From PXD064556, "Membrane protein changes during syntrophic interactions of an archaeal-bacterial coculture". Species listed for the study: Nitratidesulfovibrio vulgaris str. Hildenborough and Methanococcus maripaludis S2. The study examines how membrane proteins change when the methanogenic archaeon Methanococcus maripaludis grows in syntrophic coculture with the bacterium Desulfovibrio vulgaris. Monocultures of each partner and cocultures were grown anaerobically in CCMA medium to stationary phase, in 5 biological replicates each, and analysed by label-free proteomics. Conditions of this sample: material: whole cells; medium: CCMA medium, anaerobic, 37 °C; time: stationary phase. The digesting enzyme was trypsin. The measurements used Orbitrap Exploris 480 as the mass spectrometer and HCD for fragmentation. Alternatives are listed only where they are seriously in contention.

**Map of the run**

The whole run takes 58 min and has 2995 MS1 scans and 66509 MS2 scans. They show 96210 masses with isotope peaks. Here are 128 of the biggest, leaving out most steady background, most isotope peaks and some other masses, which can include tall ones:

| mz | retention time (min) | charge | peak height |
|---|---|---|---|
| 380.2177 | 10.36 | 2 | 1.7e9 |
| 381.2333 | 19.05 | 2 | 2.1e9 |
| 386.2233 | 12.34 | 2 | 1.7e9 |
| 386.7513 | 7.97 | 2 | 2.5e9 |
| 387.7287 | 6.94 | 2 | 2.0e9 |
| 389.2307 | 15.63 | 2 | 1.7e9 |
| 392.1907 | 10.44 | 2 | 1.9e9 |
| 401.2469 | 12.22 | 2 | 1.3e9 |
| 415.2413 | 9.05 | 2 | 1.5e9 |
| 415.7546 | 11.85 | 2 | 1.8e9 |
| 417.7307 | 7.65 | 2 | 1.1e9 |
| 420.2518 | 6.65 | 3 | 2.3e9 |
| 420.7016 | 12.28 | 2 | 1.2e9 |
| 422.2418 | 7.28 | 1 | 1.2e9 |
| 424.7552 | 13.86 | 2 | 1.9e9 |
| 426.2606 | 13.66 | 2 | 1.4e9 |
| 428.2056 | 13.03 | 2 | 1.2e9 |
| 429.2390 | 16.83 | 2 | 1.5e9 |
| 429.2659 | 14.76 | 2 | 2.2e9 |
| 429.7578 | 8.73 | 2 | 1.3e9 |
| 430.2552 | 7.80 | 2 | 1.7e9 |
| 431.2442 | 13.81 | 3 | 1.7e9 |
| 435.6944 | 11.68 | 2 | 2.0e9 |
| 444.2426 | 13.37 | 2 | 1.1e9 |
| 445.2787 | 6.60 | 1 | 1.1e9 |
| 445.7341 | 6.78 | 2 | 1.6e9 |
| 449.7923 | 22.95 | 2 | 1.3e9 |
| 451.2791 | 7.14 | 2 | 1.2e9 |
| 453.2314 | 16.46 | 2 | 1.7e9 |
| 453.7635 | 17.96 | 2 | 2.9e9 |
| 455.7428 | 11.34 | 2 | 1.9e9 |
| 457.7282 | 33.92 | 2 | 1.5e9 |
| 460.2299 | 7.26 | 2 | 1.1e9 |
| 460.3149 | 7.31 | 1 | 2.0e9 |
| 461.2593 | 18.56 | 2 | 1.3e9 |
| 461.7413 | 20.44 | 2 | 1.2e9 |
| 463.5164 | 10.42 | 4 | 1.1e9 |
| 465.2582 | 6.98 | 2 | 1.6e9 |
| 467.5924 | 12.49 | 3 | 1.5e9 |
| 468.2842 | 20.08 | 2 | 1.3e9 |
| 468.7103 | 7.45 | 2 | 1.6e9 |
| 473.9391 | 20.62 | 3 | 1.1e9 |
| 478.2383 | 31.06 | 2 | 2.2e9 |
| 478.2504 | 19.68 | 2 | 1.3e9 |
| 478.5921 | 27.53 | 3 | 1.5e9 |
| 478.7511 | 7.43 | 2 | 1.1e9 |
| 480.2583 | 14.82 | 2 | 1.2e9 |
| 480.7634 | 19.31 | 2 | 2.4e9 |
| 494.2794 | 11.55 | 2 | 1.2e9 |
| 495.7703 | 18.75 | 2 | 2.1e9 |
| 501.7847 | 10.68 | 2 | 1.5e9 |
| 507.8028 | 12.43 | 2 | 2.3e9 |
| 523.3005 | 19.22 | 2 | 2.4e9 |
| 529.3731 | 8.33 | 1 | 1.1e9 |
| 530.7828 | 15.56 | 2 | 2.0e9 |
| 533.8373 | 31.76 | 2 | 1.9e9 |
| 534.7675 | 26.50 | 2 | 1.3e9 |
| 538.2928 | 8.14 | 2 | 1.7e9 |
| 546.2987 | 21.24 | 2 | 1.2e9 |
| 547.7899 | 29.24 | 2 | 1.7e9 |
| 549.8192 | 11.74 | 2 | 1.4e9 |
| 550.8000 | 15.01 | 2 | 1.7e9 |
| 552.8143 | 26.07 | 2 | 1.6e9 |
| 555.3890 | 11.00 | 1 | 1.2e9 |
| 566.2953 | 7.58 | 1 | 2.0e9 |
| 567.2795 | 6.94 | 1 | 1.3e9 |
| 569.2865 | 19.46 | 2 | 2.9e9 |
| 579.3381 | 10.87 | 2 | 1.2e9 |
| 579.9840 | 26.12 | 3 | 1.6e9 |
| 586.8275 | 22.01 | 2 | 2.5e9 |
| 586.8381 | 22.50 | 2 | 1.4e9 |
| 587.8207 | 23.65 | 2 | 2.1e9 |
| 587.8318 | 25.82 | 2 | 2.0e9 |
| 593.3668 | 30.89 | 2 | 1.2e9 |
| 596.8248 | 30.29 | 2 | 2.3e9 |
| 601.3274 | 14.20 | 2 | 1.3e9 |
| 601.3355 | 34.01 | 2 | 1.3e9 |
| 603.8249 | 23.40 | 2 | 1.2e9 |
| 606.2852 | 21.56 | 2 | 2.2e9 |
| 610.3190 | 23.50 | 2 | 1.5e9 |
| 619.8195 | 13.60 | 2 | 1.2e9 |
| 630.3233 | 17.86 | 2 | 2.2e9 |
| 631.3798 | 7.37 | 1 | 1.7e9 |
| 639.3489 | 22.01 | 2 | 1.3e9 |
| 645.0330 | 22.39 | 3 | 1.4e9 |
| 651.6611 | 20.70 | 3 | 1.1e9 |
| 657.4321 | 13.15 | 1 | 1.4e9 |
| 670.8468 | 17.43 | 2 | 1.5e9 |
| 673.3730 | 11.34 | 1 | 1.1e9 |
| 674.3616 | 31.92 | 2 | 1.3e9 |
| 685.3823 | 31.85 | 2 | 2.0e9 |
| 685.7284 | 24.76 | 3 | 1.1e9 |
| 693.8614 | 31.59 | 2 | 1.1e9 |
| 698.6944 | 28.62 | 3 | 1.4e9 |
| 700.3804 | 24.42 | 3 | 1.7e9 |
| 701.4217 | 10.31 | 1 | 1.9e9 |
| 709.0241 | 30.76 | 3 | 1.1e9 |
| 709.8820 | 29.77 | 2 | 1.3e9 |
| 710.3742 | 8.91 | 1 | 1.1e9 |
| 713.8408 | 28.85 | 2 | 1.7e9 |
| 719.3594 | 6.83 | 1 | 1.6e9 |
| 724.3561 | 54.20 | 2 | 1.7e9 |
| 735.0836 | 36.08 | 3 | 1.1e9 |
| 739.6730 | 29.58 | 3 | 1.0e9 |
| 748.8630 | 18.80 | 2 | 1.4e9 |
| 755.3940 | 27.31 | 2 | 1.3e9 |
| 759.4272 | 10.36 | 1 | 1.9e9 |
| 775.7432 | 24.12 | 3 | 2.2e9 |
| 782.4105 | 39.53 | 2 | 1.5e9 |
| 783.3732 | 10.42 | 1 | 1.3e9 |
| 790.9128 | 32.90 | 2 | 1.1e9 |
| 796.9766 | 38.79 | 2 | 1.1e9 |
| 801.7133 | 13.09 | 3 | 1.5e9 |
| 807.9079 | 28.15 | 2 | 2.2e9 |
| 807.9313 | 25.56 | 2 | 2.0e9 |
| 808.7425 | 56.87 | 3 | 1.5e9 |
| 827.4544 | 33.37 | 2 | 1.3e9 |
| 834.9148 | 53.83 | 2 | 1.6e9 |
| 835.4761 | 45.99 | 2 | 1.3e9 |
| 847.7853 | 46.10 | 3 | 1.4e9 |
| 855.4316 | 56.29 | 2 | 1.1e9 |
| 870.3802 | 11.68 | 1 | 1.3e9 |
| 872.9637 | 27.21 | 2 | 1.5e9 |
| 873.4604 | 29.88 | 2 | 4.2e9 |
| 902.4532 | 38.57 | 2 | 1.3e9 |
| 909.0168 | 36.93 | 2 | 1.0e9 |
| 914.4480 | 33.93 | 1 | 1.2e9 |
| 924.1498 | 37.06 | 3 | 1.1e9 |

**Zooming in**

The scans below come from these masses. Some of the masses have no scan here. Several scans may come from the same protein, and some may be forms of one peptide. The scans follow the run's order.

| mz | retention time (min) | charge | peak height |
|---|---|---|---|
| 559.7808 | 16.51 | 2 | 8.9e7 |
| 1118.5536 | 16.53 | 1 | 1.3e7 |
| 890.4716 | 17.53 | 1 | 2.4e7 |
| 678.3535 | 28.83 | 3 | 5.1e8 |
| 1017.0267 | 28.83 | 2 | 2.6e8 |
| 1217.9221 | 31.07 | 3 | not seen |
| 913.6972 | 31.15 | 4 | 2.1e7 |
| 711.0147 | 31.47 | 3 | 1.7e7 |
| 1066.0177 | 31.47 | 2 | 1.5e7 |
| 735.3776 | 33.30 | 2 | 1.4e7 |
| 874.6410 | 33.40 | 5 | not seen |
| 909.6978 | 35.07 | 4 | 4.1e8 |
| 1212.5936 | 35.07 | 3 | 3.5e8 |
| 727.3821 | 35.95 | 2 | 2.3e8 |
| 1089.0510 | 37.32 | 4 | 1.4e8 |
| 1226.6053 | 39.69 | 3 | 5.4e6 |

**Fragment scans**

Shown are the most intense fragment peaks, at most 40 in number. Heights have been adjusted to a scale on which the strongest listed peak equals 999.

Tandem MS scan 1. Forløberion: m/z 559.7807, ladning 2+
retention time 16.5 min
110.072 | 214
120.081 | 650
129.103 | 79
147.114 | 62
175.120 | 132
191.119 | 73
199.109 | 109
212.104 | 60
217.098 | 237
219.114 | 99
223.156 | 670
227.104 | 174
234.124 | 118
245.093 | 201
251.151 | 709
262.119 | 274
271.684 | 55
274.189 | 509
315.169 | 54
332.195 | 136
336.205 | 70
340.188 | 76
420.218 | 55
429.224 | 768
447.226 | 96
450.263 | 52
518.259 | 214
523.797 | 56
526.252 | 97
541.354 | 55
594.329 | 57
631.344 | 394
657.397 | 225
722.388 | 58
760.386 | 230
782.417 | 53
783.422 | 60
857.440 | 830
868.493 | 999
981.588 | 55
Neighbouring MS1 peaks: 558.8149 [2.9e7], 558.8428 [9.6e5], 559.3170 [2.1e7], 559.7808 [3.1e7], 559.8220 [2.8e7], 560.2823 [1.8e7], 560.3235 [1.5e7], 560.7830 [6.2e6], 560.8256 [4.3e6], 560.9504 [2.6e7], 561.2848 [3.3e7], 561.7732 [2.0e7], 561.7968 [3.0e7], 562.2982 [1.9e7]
Proposed peptide: FNPELADQGK
P(correct): 99%
Interpreted peaks: 120.08 -> imm. F, 129.10 -> y1-H2O, 147.11 -> y1, 199.11 -> PE-CO internal, 212.10 -> NP internal, 227.10 -> PE internal, 234.12 -> a2, 245.09 -> b2-NH3, 262.12 -> b2, 315.17 -> y3-NH3, 332.20 -> y3, 340.19 -> PEL internal, 420.22 -> y8-H2O++, 429.22 -> y8++, 447.23 -> y4, 518.26 -> y5, 526.25 -> PELAD internal, 631.34 -> y6, 760.39 -> y7, 857.44 -> y8

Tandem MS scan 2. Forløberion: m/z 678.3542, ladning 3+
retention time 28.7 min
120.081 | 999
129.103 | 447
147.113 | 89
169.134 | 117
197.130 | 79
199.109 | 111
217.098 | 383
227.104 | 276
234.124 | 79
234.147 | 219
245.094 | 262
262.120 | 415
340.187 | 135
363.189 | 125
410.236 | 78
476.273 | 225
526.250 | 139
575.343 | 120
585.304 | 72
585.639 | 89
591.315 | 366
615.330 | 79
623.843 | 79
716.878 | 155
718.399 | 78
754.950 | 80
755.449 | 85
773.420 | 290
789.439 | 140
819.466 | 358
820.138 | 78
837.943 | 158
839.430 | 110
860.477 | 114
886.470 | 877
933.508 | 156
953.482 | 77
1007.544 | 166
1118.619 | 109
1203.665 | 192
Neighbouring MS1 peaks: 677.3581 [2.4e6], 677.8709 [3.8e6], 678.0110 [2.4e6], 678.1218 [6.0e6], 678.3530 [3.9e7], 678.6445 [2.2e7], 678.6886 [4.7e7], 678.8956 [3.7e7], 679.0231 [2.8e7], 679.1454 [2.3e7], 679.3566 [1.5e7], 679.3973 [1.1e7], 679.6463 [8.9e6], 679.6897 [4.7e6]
Relative to scan 1, the neutral mass is about 914.49 Da heavier. The peaks in common include scan 1's b2 and y1. Moved by the same mass, divided by the ion's charge: scan 1's y8++ to 886.47 (y16++ here).
Proposed peptide: FNPELADQGKNPFVLESK
P(correct): 99%
Interpreted peaks: 120.08 -> imm. F, 129.10 -> y1-H2O, 147.11 -> y1, 199.11 -> PE-CO internal, 227.10 -> PE internal, 234.12 -> a2, 234.15 -> y2, 245.09 -> b2-NH3, 262.12 -> b2, 340.19 -> PEL internal, 363.19 -> y3, 410.24 -> y7++, 476.27 -> y4, 526.25 -> PELAD internal, 575.34 -> y5, 591.32 -> y16+++, 615.33 -> y11-NH3++, 623.84 -> y11++, 716.88 -> y13++, 773.42 -> y14++, 819.47 -> y7, 837.94 -> y15++, 886.47 -> y16++, 933.51 -> y8, 1118.62 -> y10
Probable co-eluting peptide: KQEGAKLEIVGQKVPVFAAETVEIK (4+, m/z 678.65): 718.40 -> y6, 755.45 -> b7, 789.44 -> y7, 860.48 -> y8, 1007.54 -> y9, 1203.67 -> y11

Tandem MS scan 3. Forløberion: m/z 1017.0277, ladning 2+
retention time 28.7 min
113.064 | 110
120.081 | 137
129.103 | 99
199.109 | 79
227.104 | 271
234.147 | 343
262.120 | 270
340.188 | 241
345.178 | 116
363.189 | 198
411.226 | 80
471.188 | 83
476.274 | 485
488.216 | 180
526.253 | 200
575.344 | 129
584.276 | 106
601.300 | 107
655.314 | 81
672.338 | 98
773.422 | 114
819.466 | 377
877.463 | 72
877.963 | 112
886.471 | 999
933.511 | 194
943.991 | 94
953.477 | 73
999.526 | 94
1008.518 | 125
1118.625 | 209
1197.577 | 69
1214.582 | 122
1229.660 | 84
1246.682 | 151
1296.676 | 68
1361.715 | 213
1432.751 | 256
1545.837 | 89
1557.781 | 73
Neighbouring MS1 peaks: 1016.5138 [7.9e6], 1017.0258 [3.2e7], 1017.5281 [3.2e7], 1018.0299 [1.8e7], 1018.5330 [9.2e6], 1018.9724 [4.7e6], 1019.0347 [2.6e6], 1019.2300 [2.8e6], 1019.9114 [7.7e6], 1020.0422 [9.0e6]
Same neutral mass as scan 2, at another charge and at about the same time. Recurring here: that scan's y3, y4, y5, y7, y8, y10, y14++ and y16++.
Proposed peptide: FNPELADQGKNPFVLESK
P(correct): 99%
Interpreted peaks: 120.08 -> imm. F, 129.10 -> y1-H2O, 199.11 -> PE-CO internal, 227.10 -> PE internal, 234.15 -> y2, 262.12 -> b2, 340.19 -> PEL internal, 345.18 -> y3-H2O, 363.19 -> y3, 411.23 -> PELA internal, 471.19 -> b4-NH3, 476.27 -> y4, 488.22 -> b4, 526.25 -> PELAD internal, 575.34 -> y5, 584.28 -> b5-NH3, 601.30 -> b5, 655.31 -> b6-NH3, 672.34 -> b6, 773.42 -> y14++, 819.47 -> y7, 877.46 -> y16-H2O++, 877.96 -> y16-NH3++, 886.47 -> y16++, 933.51 -> y8, 1008.52 -> prec-NH3++, 1118.63 -> y10, 1214.58 -> b11, 1229.66 -> y11-NH3, 1246.68 -> y11, 1361.72 -> y12, 1432.75 -> y13, 1545.84 -> y14, 1557.78 -> b14

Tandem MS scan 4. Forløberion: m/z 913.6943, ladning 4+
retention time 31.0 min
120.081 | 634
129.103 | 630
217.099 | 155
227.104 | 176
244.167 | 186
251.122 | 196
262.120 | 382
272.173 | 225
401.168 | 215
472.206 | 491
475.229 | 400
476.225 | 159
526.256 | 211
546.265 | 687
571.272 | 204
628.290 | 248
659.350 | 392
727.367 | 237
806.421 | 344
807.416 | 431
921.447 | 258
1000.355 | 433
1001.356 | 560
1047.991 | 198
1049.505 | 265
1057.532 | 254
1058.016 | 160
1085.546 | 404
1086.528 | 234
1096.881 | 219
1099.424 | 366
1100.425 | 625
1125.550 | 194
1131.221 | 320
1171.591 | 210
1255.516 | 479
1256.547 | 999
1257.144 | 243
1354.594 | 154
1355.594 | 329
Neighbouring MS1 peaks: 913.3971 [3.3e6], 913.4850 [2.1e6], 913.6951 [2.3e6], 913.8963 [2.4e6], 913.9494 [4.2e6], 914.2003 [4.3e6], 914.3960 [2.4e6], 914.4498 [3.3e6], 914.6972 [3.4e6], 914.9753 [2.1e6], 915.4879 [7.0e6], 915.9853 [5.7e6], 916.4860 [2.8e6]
Proposed peptide: FNPELADQGKNPFVLESKAPDGTM[Oxidation]QDFLAGENR
P(correct): 90%
Interpreted peaks: 120.08 -> imm. F, 262.12 -> b2, 475.23 -> y4, 526.26 -> PELAD internal, 546.27 -> y5, 659.35 -> y6, 806.42 -> y7, 921.45 -> y8, 1047.99 -> y19++, 1049.51 -> y9

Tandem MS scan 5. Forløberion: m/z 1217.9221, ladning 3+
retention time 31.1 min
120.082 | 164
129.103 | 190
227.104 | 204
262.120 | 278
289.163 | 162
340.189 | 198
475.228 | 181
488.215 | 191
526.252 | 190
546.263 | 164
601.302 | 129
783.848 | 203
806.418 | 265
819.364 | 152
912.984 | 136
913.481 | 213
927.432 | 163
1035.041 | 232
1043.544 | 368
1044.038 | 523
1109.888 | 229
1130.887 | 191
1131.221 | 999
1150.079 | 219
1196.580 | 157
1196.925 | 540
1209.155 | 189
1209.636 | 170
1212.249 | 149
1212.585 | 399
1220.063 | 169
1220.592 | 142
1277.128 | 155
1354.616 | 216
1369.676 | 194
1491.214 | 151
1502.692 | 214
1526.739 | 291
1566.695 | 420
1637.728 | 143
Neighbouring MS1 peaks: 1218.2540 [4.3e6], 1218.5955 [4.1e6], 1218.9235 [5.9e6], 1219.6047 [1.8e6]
The same neutral mass as scan 4, in a different charge state and at about the same time. Recurring here: that scan's b2, y4, y5 and y7.
Proposed peptide: FNPELADQGKNPFVLESKAPDGTM[Oxidation]QDFLAGENR
P(correct): 90%
Interpreted peaks: 120.08 -> imm. F, 262.12 -> b2, 289.16 -> y2, 340.19 -> PEL internal, 475.23 -> y4, 488.22 -> b4, 526.25 -> PELAD internal, 546.26 -> y5, 601.30 -> b5, 783.85 -> y14++, 806.42 -> y7, 819.36 -> y15++, 1043.54 -> b19++, 1044.04 -> b19++ 13C, 1130.89 -> y31+++, 1196.58 -> b11-H2O, 1212.25 -> prec-NH3+++, 1212.59 -> prec-NH3+++ 13C, 1354.62 -> y12, 1502.69 -> y14-CH4SO, 1566.70 -> y14, 1637.73 -> y15

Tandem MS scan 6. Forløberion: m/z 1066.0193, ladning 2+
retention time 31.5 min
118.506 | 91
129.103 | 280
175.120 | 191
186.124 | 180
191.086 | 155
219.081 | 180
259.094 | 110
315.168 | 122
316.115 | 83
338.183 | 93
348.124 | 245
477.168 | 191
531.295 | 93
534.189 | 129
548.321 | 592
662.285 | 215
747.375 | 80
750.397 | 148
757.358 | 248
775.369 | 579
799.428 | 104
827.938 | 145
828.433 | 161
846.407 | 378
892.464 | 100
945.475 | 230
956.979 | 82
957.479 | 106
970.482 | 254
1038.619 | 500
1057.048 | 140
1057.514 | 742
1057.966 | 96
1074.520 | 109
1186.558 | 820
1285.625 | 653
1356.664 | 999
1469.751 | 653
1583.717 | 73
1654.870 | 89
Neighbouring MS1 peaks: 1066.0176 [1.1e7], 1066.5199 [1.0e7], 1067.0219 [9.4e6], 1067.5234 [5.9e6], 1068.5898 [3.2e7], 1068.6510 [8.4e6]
Proposed peptide: SMEEGKLAVESGYW[Oxidation]PLYR
P(correct): 90%
Interpreted peaks: 175.12 -> y1, 186.12 -> GK internal, 191.09 -> a2, 219.08 -> b2, 259.09 -> EE internal, 315.17 -> EGK internal, 316.12 -> EEG internal, 338.18 -> y2, 348.12 -> b3, 477.17 -> b4, 531.30 -> y4-NH3, 534.19 -> b5, 548.32 -> y4, 662.29 -> b6, 747.38 -> a7, 750.40 -> y5, 757.36 -> b7-H2O, 775.37 -> b7, 799.43 -> y13++, 827.94 -> y14++, 828.43 -> y14++ 13C, 846.41 -> b8, 892.46 -> y15++, 945.48 -> b9, 956.98 -> y16++, 957.48 -> y16++ 13C, 970.48 -> y7, 1057.51 -> y8, 1074.52 -> b10, 1186.56 -> y9, 1285.63 -> y10, 1356.66 -> y11, 1469.75 -> y12, 1583.72 -> b14, 1654.87 -> y14

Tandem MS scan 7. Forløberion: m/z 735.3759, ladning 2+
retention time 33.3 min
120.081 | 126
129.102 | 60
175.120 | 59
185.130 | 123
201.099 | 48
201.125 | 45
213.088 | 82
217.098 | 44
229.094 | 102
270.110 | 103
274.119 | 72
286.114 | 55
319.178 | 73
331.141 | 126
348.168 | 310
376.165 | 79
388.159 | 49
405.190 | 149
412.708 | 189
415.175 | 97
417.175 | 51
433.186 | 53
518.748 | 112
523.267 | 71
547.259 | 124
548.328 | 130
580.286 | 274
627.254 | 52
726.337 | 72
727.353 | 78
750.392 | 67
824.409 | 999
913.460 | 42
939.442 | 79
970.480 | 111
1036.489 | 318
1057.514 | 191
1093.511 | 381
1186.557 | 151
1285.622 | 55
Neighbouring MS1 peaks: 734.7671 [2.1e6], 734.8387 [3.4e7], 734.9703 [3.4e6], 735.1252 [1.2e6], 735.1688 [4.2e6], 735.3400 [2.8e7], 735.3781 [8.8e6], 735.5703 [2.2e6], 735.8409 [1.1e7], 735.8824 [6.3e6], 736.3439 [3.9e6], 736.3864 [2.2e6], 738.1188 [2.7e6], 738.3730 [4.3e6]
Against scan 6, the neutral mass is about 661.29 Da lighter. Recurring here: scan 6's y1, y5, y7, y8, y9 and y10.
Proposed peptide: LAVESGYW[Oxidation]PLYR
P(correct): 75%
Alternative assignments: something unlisted (confidence 25%)
Interpreted peaks: 175.12 -> y1, 185.13 -> b2, 750.39 -> y5, 913.46 -> y6, 970.48 -> y7, 1057.51 -> y8, 1186.56 -> y9, 1285.62 -> y10

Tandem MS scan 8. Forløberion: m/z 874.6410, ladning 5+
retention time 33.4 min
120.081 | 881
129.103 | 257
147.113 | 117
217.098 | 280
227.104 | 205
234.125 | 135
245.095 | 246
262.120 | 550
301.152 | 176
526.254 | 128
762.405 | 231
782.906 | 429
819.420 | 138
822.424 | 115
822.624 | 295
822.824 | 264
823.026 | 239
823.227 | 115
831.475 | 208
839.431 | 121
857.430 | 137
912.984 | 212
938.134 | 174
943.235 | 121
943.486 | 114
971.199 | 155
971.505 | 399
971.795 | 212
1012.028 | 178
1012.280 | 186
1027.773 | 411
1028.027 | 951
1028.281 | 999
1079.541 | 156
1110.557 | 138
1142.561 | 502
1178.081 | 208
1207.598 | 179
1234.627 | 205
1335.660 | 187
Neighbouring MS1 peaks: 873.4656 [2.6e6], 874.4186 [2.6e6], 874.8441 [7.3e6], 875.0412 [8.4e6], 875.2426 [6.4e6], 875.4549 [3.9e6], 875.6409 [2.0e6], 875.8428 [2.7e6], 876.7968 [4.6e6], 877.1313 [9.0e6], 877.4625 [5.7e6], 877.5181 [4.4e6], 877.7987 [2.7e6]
Proposed peptide: FNPELADQGKNPFVLESKAPDGTM[Oxidation]QDFLAGENRYALLEK
P(correct): 60%
Alternative assignments: something unlisted (confidence 40%)
Interpreted peaks: 120.08 -> imm. F, 129.10 -> y1-H2O, 147.11 -> y1, 234.13 -> a2, 245.10 -> b2-NH3, 262.12 -> b2, 526.25 -> PELAD internal, 762.41 -> y13++, 819.42 -> b23+++, 857.43 -> y23+++, 938.13 -> y25+++, 1110.56 -> y20-CH4SO++, 1142.56 -> y20++, 1178.08 -> b22++

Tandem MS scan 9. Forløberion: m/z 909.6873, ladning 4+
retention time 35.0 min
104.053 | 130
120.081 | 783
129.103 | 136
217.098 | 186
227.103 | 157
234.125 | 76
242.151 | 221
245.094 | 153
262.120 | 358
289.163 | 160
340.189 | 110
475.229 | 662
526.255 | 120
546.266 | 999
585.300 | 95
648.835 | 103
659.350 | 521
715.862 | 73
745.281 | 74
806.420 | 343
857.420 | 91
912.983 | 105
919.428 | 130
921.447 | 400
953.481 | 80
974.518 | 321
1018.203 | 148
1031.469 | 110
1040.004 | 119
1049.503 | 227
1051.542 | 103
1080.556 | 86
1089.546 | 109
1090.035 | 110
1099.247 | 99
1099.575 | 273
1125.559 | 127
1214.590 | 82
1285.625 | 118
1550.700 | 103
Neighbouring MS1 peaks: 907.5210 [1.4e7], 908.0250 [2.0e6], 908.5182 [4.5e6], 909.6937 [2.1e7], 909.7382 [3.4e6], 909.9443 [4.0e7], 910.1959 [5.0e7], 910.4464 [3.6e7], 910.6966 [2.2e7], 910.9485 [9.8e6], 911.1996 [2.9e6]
Relative to scan 5, the neutral mass is about 16.02 Da lighter. Shared peaks include scan 5's b2, y2, y4, y5 and y7. Moved by the same mass, divided by the ion's charge: scan 5's y14 to 1550.70, y31+++ to 1125.56.
Proposed peptide: FNPELADQGKNPFVLESKAPDGTMQDFLAGENR
P(correct): 90%
Interpreted peaks: 104.05 -> imm. M, 120.08 -> imm. F, 227.10 -> PE internal, 234.13 -> a2, 242.15 -> LAG internal, 245.09 -> b2-NH3, 262.12 -> b2, 289.16 -> y2, 340.19 -> PEL internal, 475.23 -> y4, 526.26 -> PELAD internal, 546.27 -> y5, 659.35 -> y6, 806.42 -> y7, 921.45 -> y8, 1040.00 -> y19++, 1049.50 -> y9, 1125.56 -> y31+++, 1214.59 -> b11, 1285.63 -> b24-NH3++, 1550.70 -> y14

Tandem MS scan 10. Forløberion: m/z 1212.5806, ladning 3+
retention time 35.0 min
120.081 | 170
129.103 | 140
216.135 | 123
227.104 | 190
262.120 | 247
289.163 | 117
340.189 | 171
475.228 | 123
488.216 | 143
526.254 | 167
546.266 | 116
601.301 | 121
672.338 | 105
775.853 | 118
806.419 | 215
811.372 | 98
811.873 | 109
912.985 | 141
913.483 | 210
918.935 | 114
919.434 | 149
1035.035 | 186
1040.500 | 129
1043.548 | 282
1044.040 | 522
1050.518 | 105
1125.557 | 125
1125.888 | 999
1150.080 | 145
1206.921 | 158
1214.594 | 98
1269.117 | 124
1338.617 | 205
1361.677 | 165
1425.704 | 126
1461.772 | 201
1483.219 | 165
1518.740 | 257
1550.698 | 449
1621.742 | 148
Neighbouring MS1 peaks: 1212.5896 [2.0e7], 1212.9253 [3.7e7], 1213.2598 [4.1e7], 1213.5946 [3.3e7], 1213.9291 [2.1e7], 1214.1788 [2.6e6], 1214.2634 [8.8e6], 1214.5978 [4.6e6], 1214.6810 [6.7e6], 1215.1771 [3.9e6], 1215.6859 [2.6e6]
Same neutral mass as scan 9, in a different charge state and at about the same time. Shared peaks include that scan's b2, b11, y2, y4, y5, y7, y14 and y31+++.
Proposed peptide: FNPELADQGKNPFVLESKAPDGTMQDFLAGENR
P(correct): 90%
Interpreted peaks: 120.08 -> imm. F, 216.14 -> SK internal, 227.10 -> PE internal, 262.12 -> b2, 289.16 -> y2, 340.19 -> PEL internal, 475.23 -> y4, 488.22 -> b4, 526.25 -> PELAD internal, 546.27 -> y5, 601.30 -> b5, 672.34 -> b6, 775.85 -> y14++, 806.42 -> y7, 811.37 -> y15++, 811.87 -> y15++ 13C, 918.94 -> y17++, 919.43 -> y17++ 13C, 1035.04 -> b19-NH3++, 1043.55 -> b19++, 1125.56 -> y31+++, 1206.92 -> prec-NH3+++, 1214.59 -> b11, 1338.62 -> y12, 1550.70 -> y14, 1621.74 -> y15

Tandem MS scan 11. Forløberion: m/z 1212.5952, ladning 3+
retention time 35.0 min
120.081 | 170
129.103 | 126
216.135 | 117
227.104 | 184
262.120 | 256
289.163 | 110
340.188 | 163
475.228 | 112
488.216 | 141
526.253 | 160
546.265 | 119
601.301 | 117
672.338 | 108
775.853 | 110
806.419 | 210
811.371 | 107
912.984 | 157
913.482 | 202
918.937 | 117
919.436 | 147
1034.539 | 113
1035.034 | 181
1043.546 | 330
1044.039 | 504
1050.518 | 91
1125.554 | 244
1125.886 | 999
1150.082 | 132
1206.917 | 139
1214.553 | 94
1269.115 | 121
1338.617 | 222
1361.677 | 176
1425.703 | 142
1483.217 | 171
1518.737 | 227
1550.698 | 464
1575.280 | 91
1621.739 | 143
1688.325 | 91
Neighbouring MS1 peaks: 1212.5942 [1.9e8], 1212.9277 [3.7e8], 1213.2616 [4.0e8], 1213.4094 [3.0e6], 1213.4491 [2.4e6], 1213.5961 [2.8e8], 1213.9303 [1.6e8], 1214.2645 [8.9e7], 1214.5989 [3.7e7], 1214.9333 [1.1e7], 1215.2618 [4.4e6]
Same neutral mass as scan 9, in a different charge state and at about the same time. The peaks in common include that scan's b2, y2, y4, y5, y7, y14 and y31+++.
Proposed peptide: FNPELADQGKNPFVLESKAPDGTMQDFLAGENR
P(correct): 90%
Interpreted peaks: 120.08 -> imm. F, 216.14 -> SK internal, 227.10 -> PE internal, 262.12 -> b2, 289.16 -> y2, 340.19 -> PEL internal, 475.23 -> y4, 488.22 -> b4, 526.25 -> PELAD internal, 546.27 -> y5, 601.30 -> b5, 672.34 -> b6, 775.85 -> y14++, 806.42 -> y7, 811.37 -> y15++, 918.94 -> y17++, 919.44 -> y17++ 13C, 1034.54 -> b19-H2O++, 1035.03 -> b19-NH3++, 1043.55 -> b19++, 1044.04 -> b19++ 13C, 1125.55 -> y31+++, 1206.92 -> prec-NH3+++, 1338.62 -> y12, 1550.70 -> y14, 1621.74 -> y15

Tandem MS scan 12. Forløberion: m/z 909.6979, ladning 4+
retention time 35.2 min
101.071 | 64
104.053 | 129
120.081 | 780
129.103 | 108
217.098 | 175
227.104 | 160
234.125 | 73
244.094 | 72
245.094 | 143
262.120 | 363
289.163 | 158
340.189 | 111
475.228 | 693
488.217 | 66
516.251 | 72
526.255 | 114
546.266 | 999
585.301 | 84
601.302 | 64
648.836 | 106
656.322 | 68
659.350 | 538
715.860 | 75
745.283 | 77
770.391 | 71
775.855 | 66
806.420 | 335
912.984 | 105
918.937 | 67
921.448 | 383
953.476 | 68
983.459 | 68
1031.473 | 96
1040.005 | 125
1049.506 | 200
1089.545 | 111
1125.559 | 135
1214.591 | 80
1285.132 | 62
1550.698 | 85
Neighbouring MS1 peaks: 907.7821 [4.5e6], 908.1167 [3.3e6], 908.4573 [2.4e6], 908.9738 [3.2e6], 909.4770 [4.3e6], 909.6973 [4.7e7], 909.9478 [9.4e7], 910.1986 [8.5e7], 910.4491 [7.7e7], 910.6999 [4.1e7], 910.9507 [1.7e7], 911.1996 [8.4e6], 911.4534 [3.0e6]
The same neutral mass as scan 11, at another charge and at about the same time. The peaks in common include scan 11's y2, y4, y5, y7, y14, y14++, y17++ and y31+++.
Proposed peptide: FNPELADQGKNPFVLESKAPDGTMQDFLAGENR
P(correct): 99%
Interpreted peaks: 101.07 -> imm. Q, 104.05 -> imm. M, 120.08 -> imm. F, 227.10 -> PE internal, 234.13 -> a2, 244.09 -> DQ internal, 245.09 -> b2-NH3, 262.12 -> b2, 289.16 -> y2, 340.19 -> PEL internal, 475.23 -> y4, 488.22 -> b4, 516.25 -> y9-H2O++, 526.26 -> PELAD internal, 546.27 -> y5, 601.30 -> b5, 656.32 -> b12++, 659.35 -> y6, 770.39 -> b14-H2O++, 775.86 -> y14++, 806.42 -> y7, 918.94 -> y17++, 921.45 -> y8, 983.46 -> y18++, 1040.01 -> y19++, 1049.51 -> y9, 1125.56 -> y31+++, 1214.59 -> b11, 1285.13 -> b24-H2O++, 1550.70 -> y14

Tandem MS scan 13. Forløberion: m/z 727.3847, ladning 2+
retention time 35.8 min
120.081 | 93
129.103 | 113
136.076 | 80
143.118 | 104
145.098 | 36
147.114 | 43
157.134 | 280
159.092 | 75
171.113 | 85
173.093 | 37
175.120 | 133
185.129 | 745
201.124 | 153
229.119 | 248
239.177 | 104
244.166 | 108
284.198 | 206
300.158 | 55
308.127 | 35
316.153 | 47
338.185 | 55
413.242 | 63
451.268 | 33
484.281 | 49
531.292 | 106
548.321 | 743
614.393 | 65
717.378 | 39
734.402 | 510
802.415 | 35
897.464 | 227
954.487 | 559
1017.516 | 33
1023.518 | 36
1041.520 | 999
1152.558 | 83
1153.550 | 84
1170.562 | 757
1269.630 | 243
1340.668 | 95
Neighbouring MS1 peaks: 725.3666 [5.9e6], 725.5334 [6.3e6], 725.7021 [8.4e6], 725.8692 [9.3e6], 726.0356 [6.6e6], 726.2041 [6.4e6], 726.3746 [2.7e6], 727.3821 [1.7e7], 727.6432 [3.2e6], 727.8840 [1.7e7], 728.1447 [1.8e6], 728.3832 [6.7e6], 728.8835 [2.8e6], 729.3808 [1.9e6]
Relative to scan 6, the neutral mass is about 677.27 Da lighter. Shared peaks include that scan's y1, y2 and y4.
Proposed peptide: LAVESGYWPLYR
P(correct): 99%
Interpreted peaks: 136.08 -> imm. Y, 143.12 -> AV-CO internal, 157.13 -> a2, 159.09 -> imm. W, 171.11 -> AV internal, 175.12 -> y1, 185.13 -> b2, 201.12 -> VE-CO internal, 229.12 -> VE internal, 284.20 -> b3, 300.16 -> AVE internal, 308.13 -> SGY internal, 316.15 -> VES internal, 338.19 -> y2, 413.24 -> b4, 451.27 -> y3, 531.29 -> y4-NH3, 548.32 -> y4, 717.38 -> y5-NH3, 734.40 -> y5, 897.46 -> y6, 954.49 -> y7, 1023.52 -> y8-H2O, 1041.52 -> y8, 1152.56 -> y9-H2O, 1170.56 -> y9, 1269.63 -> y10, 1340.67 -> y11

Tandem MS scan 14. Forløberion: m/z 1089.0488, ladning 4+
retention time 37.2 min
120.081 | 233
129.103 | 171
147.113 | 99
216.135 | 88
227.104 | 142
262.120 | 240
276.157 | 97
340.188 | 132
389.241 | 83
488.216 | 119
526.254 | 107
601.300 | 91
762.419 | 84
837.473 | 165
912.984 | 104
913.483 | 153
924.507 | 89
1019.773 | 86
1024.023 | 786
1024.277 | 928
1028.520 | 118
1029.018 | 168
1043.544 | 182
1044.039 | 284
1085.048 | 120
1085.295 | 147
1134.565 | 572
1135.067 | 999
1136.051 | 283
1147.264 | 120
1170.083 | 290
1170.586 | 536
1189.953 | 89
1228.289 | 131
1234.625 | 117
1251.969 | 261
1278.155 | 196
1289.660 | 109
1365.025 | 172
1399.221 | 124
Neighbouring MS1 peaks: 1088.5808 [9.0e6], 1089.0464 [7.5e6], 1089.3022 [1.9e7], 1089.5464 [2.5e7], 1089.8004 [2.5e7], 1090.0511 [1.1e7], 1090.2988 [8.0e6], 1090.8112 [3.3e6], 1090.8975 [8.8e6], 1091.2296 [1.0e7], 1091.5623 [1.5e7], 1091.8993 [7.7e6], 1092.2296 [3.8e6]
Compared with scan 11, this peptide measures about 717.40 Da heavier. Recurring here: that scan's b2, b4, b5 and b19++. Moved by the same mass, divided by the ion's charge: that scan's y14++ to 1134.57 (y20++ here), y15++ to 1170.08 (y21++ here).
Proposed peptide: FNPELADQGKNPFVLESKAPDGTMQDFLAGENRYALLEK
P(correct): 90%
Interpreted peaks: 120.08 -> imm. F, 129.10 -> y1-H2O, 147.11 -> y1, 262.12 -> b2, 276.16 -> y2, 340.19 -> PEL internal, 389.24 -> y3, 488.22 -> b4, 526.25 -> PELAD internal, 601.30 -> b5, 762.42 -> y13++, 1028.52 -> y18++, 1029.02 -> y18++ 13C, 1043.54 -> b19++, 1044.04 -> b19++ 13C, 1134.57 -> y20++, 1135.07 -> y20++ 13C, 1170.08 -> y21++, 1170.59 -> y21++ 13C

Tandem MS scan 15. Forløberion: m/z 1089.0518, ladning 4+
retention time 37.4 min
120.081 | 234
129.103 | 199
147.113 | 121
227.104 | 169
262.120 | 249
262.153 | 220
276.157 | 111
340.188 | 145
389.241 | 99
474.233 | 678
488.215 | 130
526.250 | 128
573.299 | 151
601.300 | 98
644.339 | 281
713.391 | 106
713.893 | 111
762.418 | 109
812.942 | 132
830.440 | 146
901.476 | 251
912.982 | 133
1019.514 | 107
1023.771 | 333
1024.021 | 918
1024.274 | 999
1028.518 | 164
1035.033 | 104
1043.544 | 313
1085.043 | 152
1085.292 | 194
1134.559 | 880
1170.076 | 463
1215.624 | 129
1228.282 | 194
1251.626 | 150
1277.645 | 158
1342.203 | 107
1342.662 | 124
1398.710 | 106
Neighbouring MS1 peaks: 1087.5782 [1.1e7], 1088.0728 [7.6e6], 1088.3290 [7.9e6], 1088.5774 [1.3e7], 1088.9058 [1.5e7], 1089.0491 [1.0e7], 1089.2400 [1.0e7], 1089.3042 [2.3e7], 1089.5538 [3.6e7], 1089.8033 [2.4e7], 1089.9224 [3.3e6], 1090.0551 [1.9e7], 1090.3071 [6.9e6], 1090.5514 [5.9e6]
The same precursor as scan 14 and at about the same time. Recurring here: scan 14's b19++, y1, y2, y3, y13++, y18++, y20++ and y21++.
Proposed peptide: FNPELADQGKNPFVLESKAPDGTMQDFLAGENRYALLEK
P(correct): 90%
Interpreted peaks: 120.08 -> imm. F, 129.10 -> y1-H2O, 147.11 -> y1, 262.12 -> b2, 276.16 -> y2, 340.19 -> PEL internal, 389.24 -> y3, 488.22 -> b4, 526.25 -> PELAD internal, 601.30 -> b5, 762.42 -> y13++, 1019.51 -> y18-H2O++, 1023.77 -> y37++++, 1024.02 -> y37++++ 13C, 1024.27 -> y37++++ 13C2, 1028.52 -> y18++, 1035.03 -> b19-NH3++, 1043.54 -> b19++, 1134.56 -> y20++, 1170.08 -> y21++, 1251.63 -> y34+++, 1277.65 -> y23++, 1398.71 -> y25++
Probable co-eluting peptide: ASASLVDGIKVDYYGTPTPISQVASVAVPDSR (3+, m/z 1088.57): 262.15 -> y2, 474.23 -> y4, 573.30 -> y5, 644.34 -> y6, 830.44 -> y8, 901.48 -> y9

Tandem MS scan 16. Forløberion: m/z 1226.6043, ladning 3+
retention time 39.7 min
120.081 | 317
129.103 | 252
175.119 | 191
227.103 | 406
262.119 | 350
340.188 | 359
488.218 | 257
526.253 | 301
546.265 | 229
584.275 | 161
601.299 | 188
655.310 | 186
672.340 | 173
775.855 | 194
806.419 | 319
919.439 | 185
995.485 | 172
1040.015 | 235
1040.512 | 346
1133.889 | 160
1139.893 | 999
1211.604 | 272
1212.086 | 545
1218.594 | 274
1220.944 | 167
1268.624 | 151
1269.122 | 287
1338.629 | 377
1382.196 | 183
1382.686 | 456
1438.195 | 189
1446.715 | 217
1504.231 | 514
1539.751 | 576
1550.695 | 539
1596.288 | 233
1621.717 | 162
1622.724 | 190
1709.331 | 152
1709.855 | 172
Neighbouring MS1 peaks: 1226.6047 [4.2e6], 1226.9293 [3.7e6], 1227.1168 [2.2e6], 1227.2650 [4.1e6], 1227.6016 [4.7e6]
Compared with scan 11, the neutral mass is about 42.03 Da heavier. The peaks in common include scan 11's b5, b6, y5, y7, y12, y14, y14++ and y15.
Proposed peptide: FNPELADQGK[Acetyl]NPFVLESKAPDGTMQDFLAGENR
P(correct): 90%
Interpreted peaks: 120.08 -> imm. F, 175.12 -> y1, 262.12 -> b2, 340.19 -> PEL internal, 488.22 -> b4, 526.25 -> PELAD internal, 546.27 -> y5, 584.28 -> b5-NH3, 601.30 -> b5, 655.31 -> b6-NH3, 672.34 -> b6, 775.86 -> y14++, 806.42 -> y7, 1040.02 -> y19++, 1040.51 -> y19++ 13C, 1211.60 -> y22++, 1220.94 -> prec-NH3+++, 1268.62 -> y23++, 1269.12 -> y23++ 13C, 1338.63 -> y12, 1382.20 -> y25++, 1382.69 -> y25++ 13C, 1550.70 -> y14, 1621.72 -> y15, 1622.72 -> y15 13C

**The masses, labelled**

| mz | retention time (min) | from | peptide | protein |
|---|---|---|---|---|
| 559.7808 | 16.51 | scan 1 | FNPELADQGK | poR |
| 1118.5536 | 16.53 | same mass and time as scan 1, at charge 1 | FNPELADQGK | poR |
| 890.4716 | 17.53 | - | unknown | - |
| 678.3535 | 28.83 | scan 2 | FNPELADQGKNPFVLESK | poR |
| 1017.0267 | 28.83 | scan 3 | FNPELADQGKNPFVLESK | poR |
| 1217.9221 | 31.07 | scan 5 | FNPELADQGKNPFVLESKAPDGTM[Oxidation]QDFLAGENR | poR |
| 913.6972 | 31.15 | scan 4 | FNPELADQGKNPFVLESKAPDGTM[Oxidation]QDFLAGENR | poR |
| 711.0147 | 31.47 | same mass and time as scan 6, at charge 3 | SMEEGKLAVESGYW[Oxidation]PLYR | poR |
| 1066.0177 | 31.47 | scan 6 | SMEEGKLAVESGYW[Oxidation]PLYR | poR |
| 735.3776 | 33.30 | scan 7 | LAVESGYW[Oxidation]PLYR (uncertain) | poR, if the peptide is right |
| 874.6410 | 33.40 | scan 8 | FNPELADQGKNPFVLESKAPDGTM[Oxidation]QDFLAGENRYALLEK (uncertain) | poR, if the peptide is right |
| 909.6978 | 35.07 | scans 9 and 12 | FNPELADQGKNPFVLESKAPDGTMQDFLAGENR | poR |
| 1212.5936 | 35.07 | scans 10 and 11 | FNPELADQGKNPFVLESKAPDGTMQDFLAGENR | poR |
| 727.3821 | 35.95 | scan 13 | LAVESGYWPLYR | poR |
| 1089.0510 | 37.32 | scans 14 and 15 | FNPELADQGKNPFVLESKAPDGTMQDFLAGENRYALLEK | poR |
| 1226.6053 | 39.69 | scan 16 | FNPELADQGK[Acetyl]NPFVLESKAPDGTMQDFLAGENR | poR |

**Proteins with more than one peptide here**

- Scans 1, 2, 3, 4, 5, 6, 9, 10, 11, 12, 13, 14, 15 and 16: 6 peptides of Pyruvate:ferredoxin oxidoreductase (poR, Q726T1, Nitratidesulfovibrio vulgaris). These scans cover residues 1084-1140 of its 1215 residues. Scans 7 and 8 may belong here too.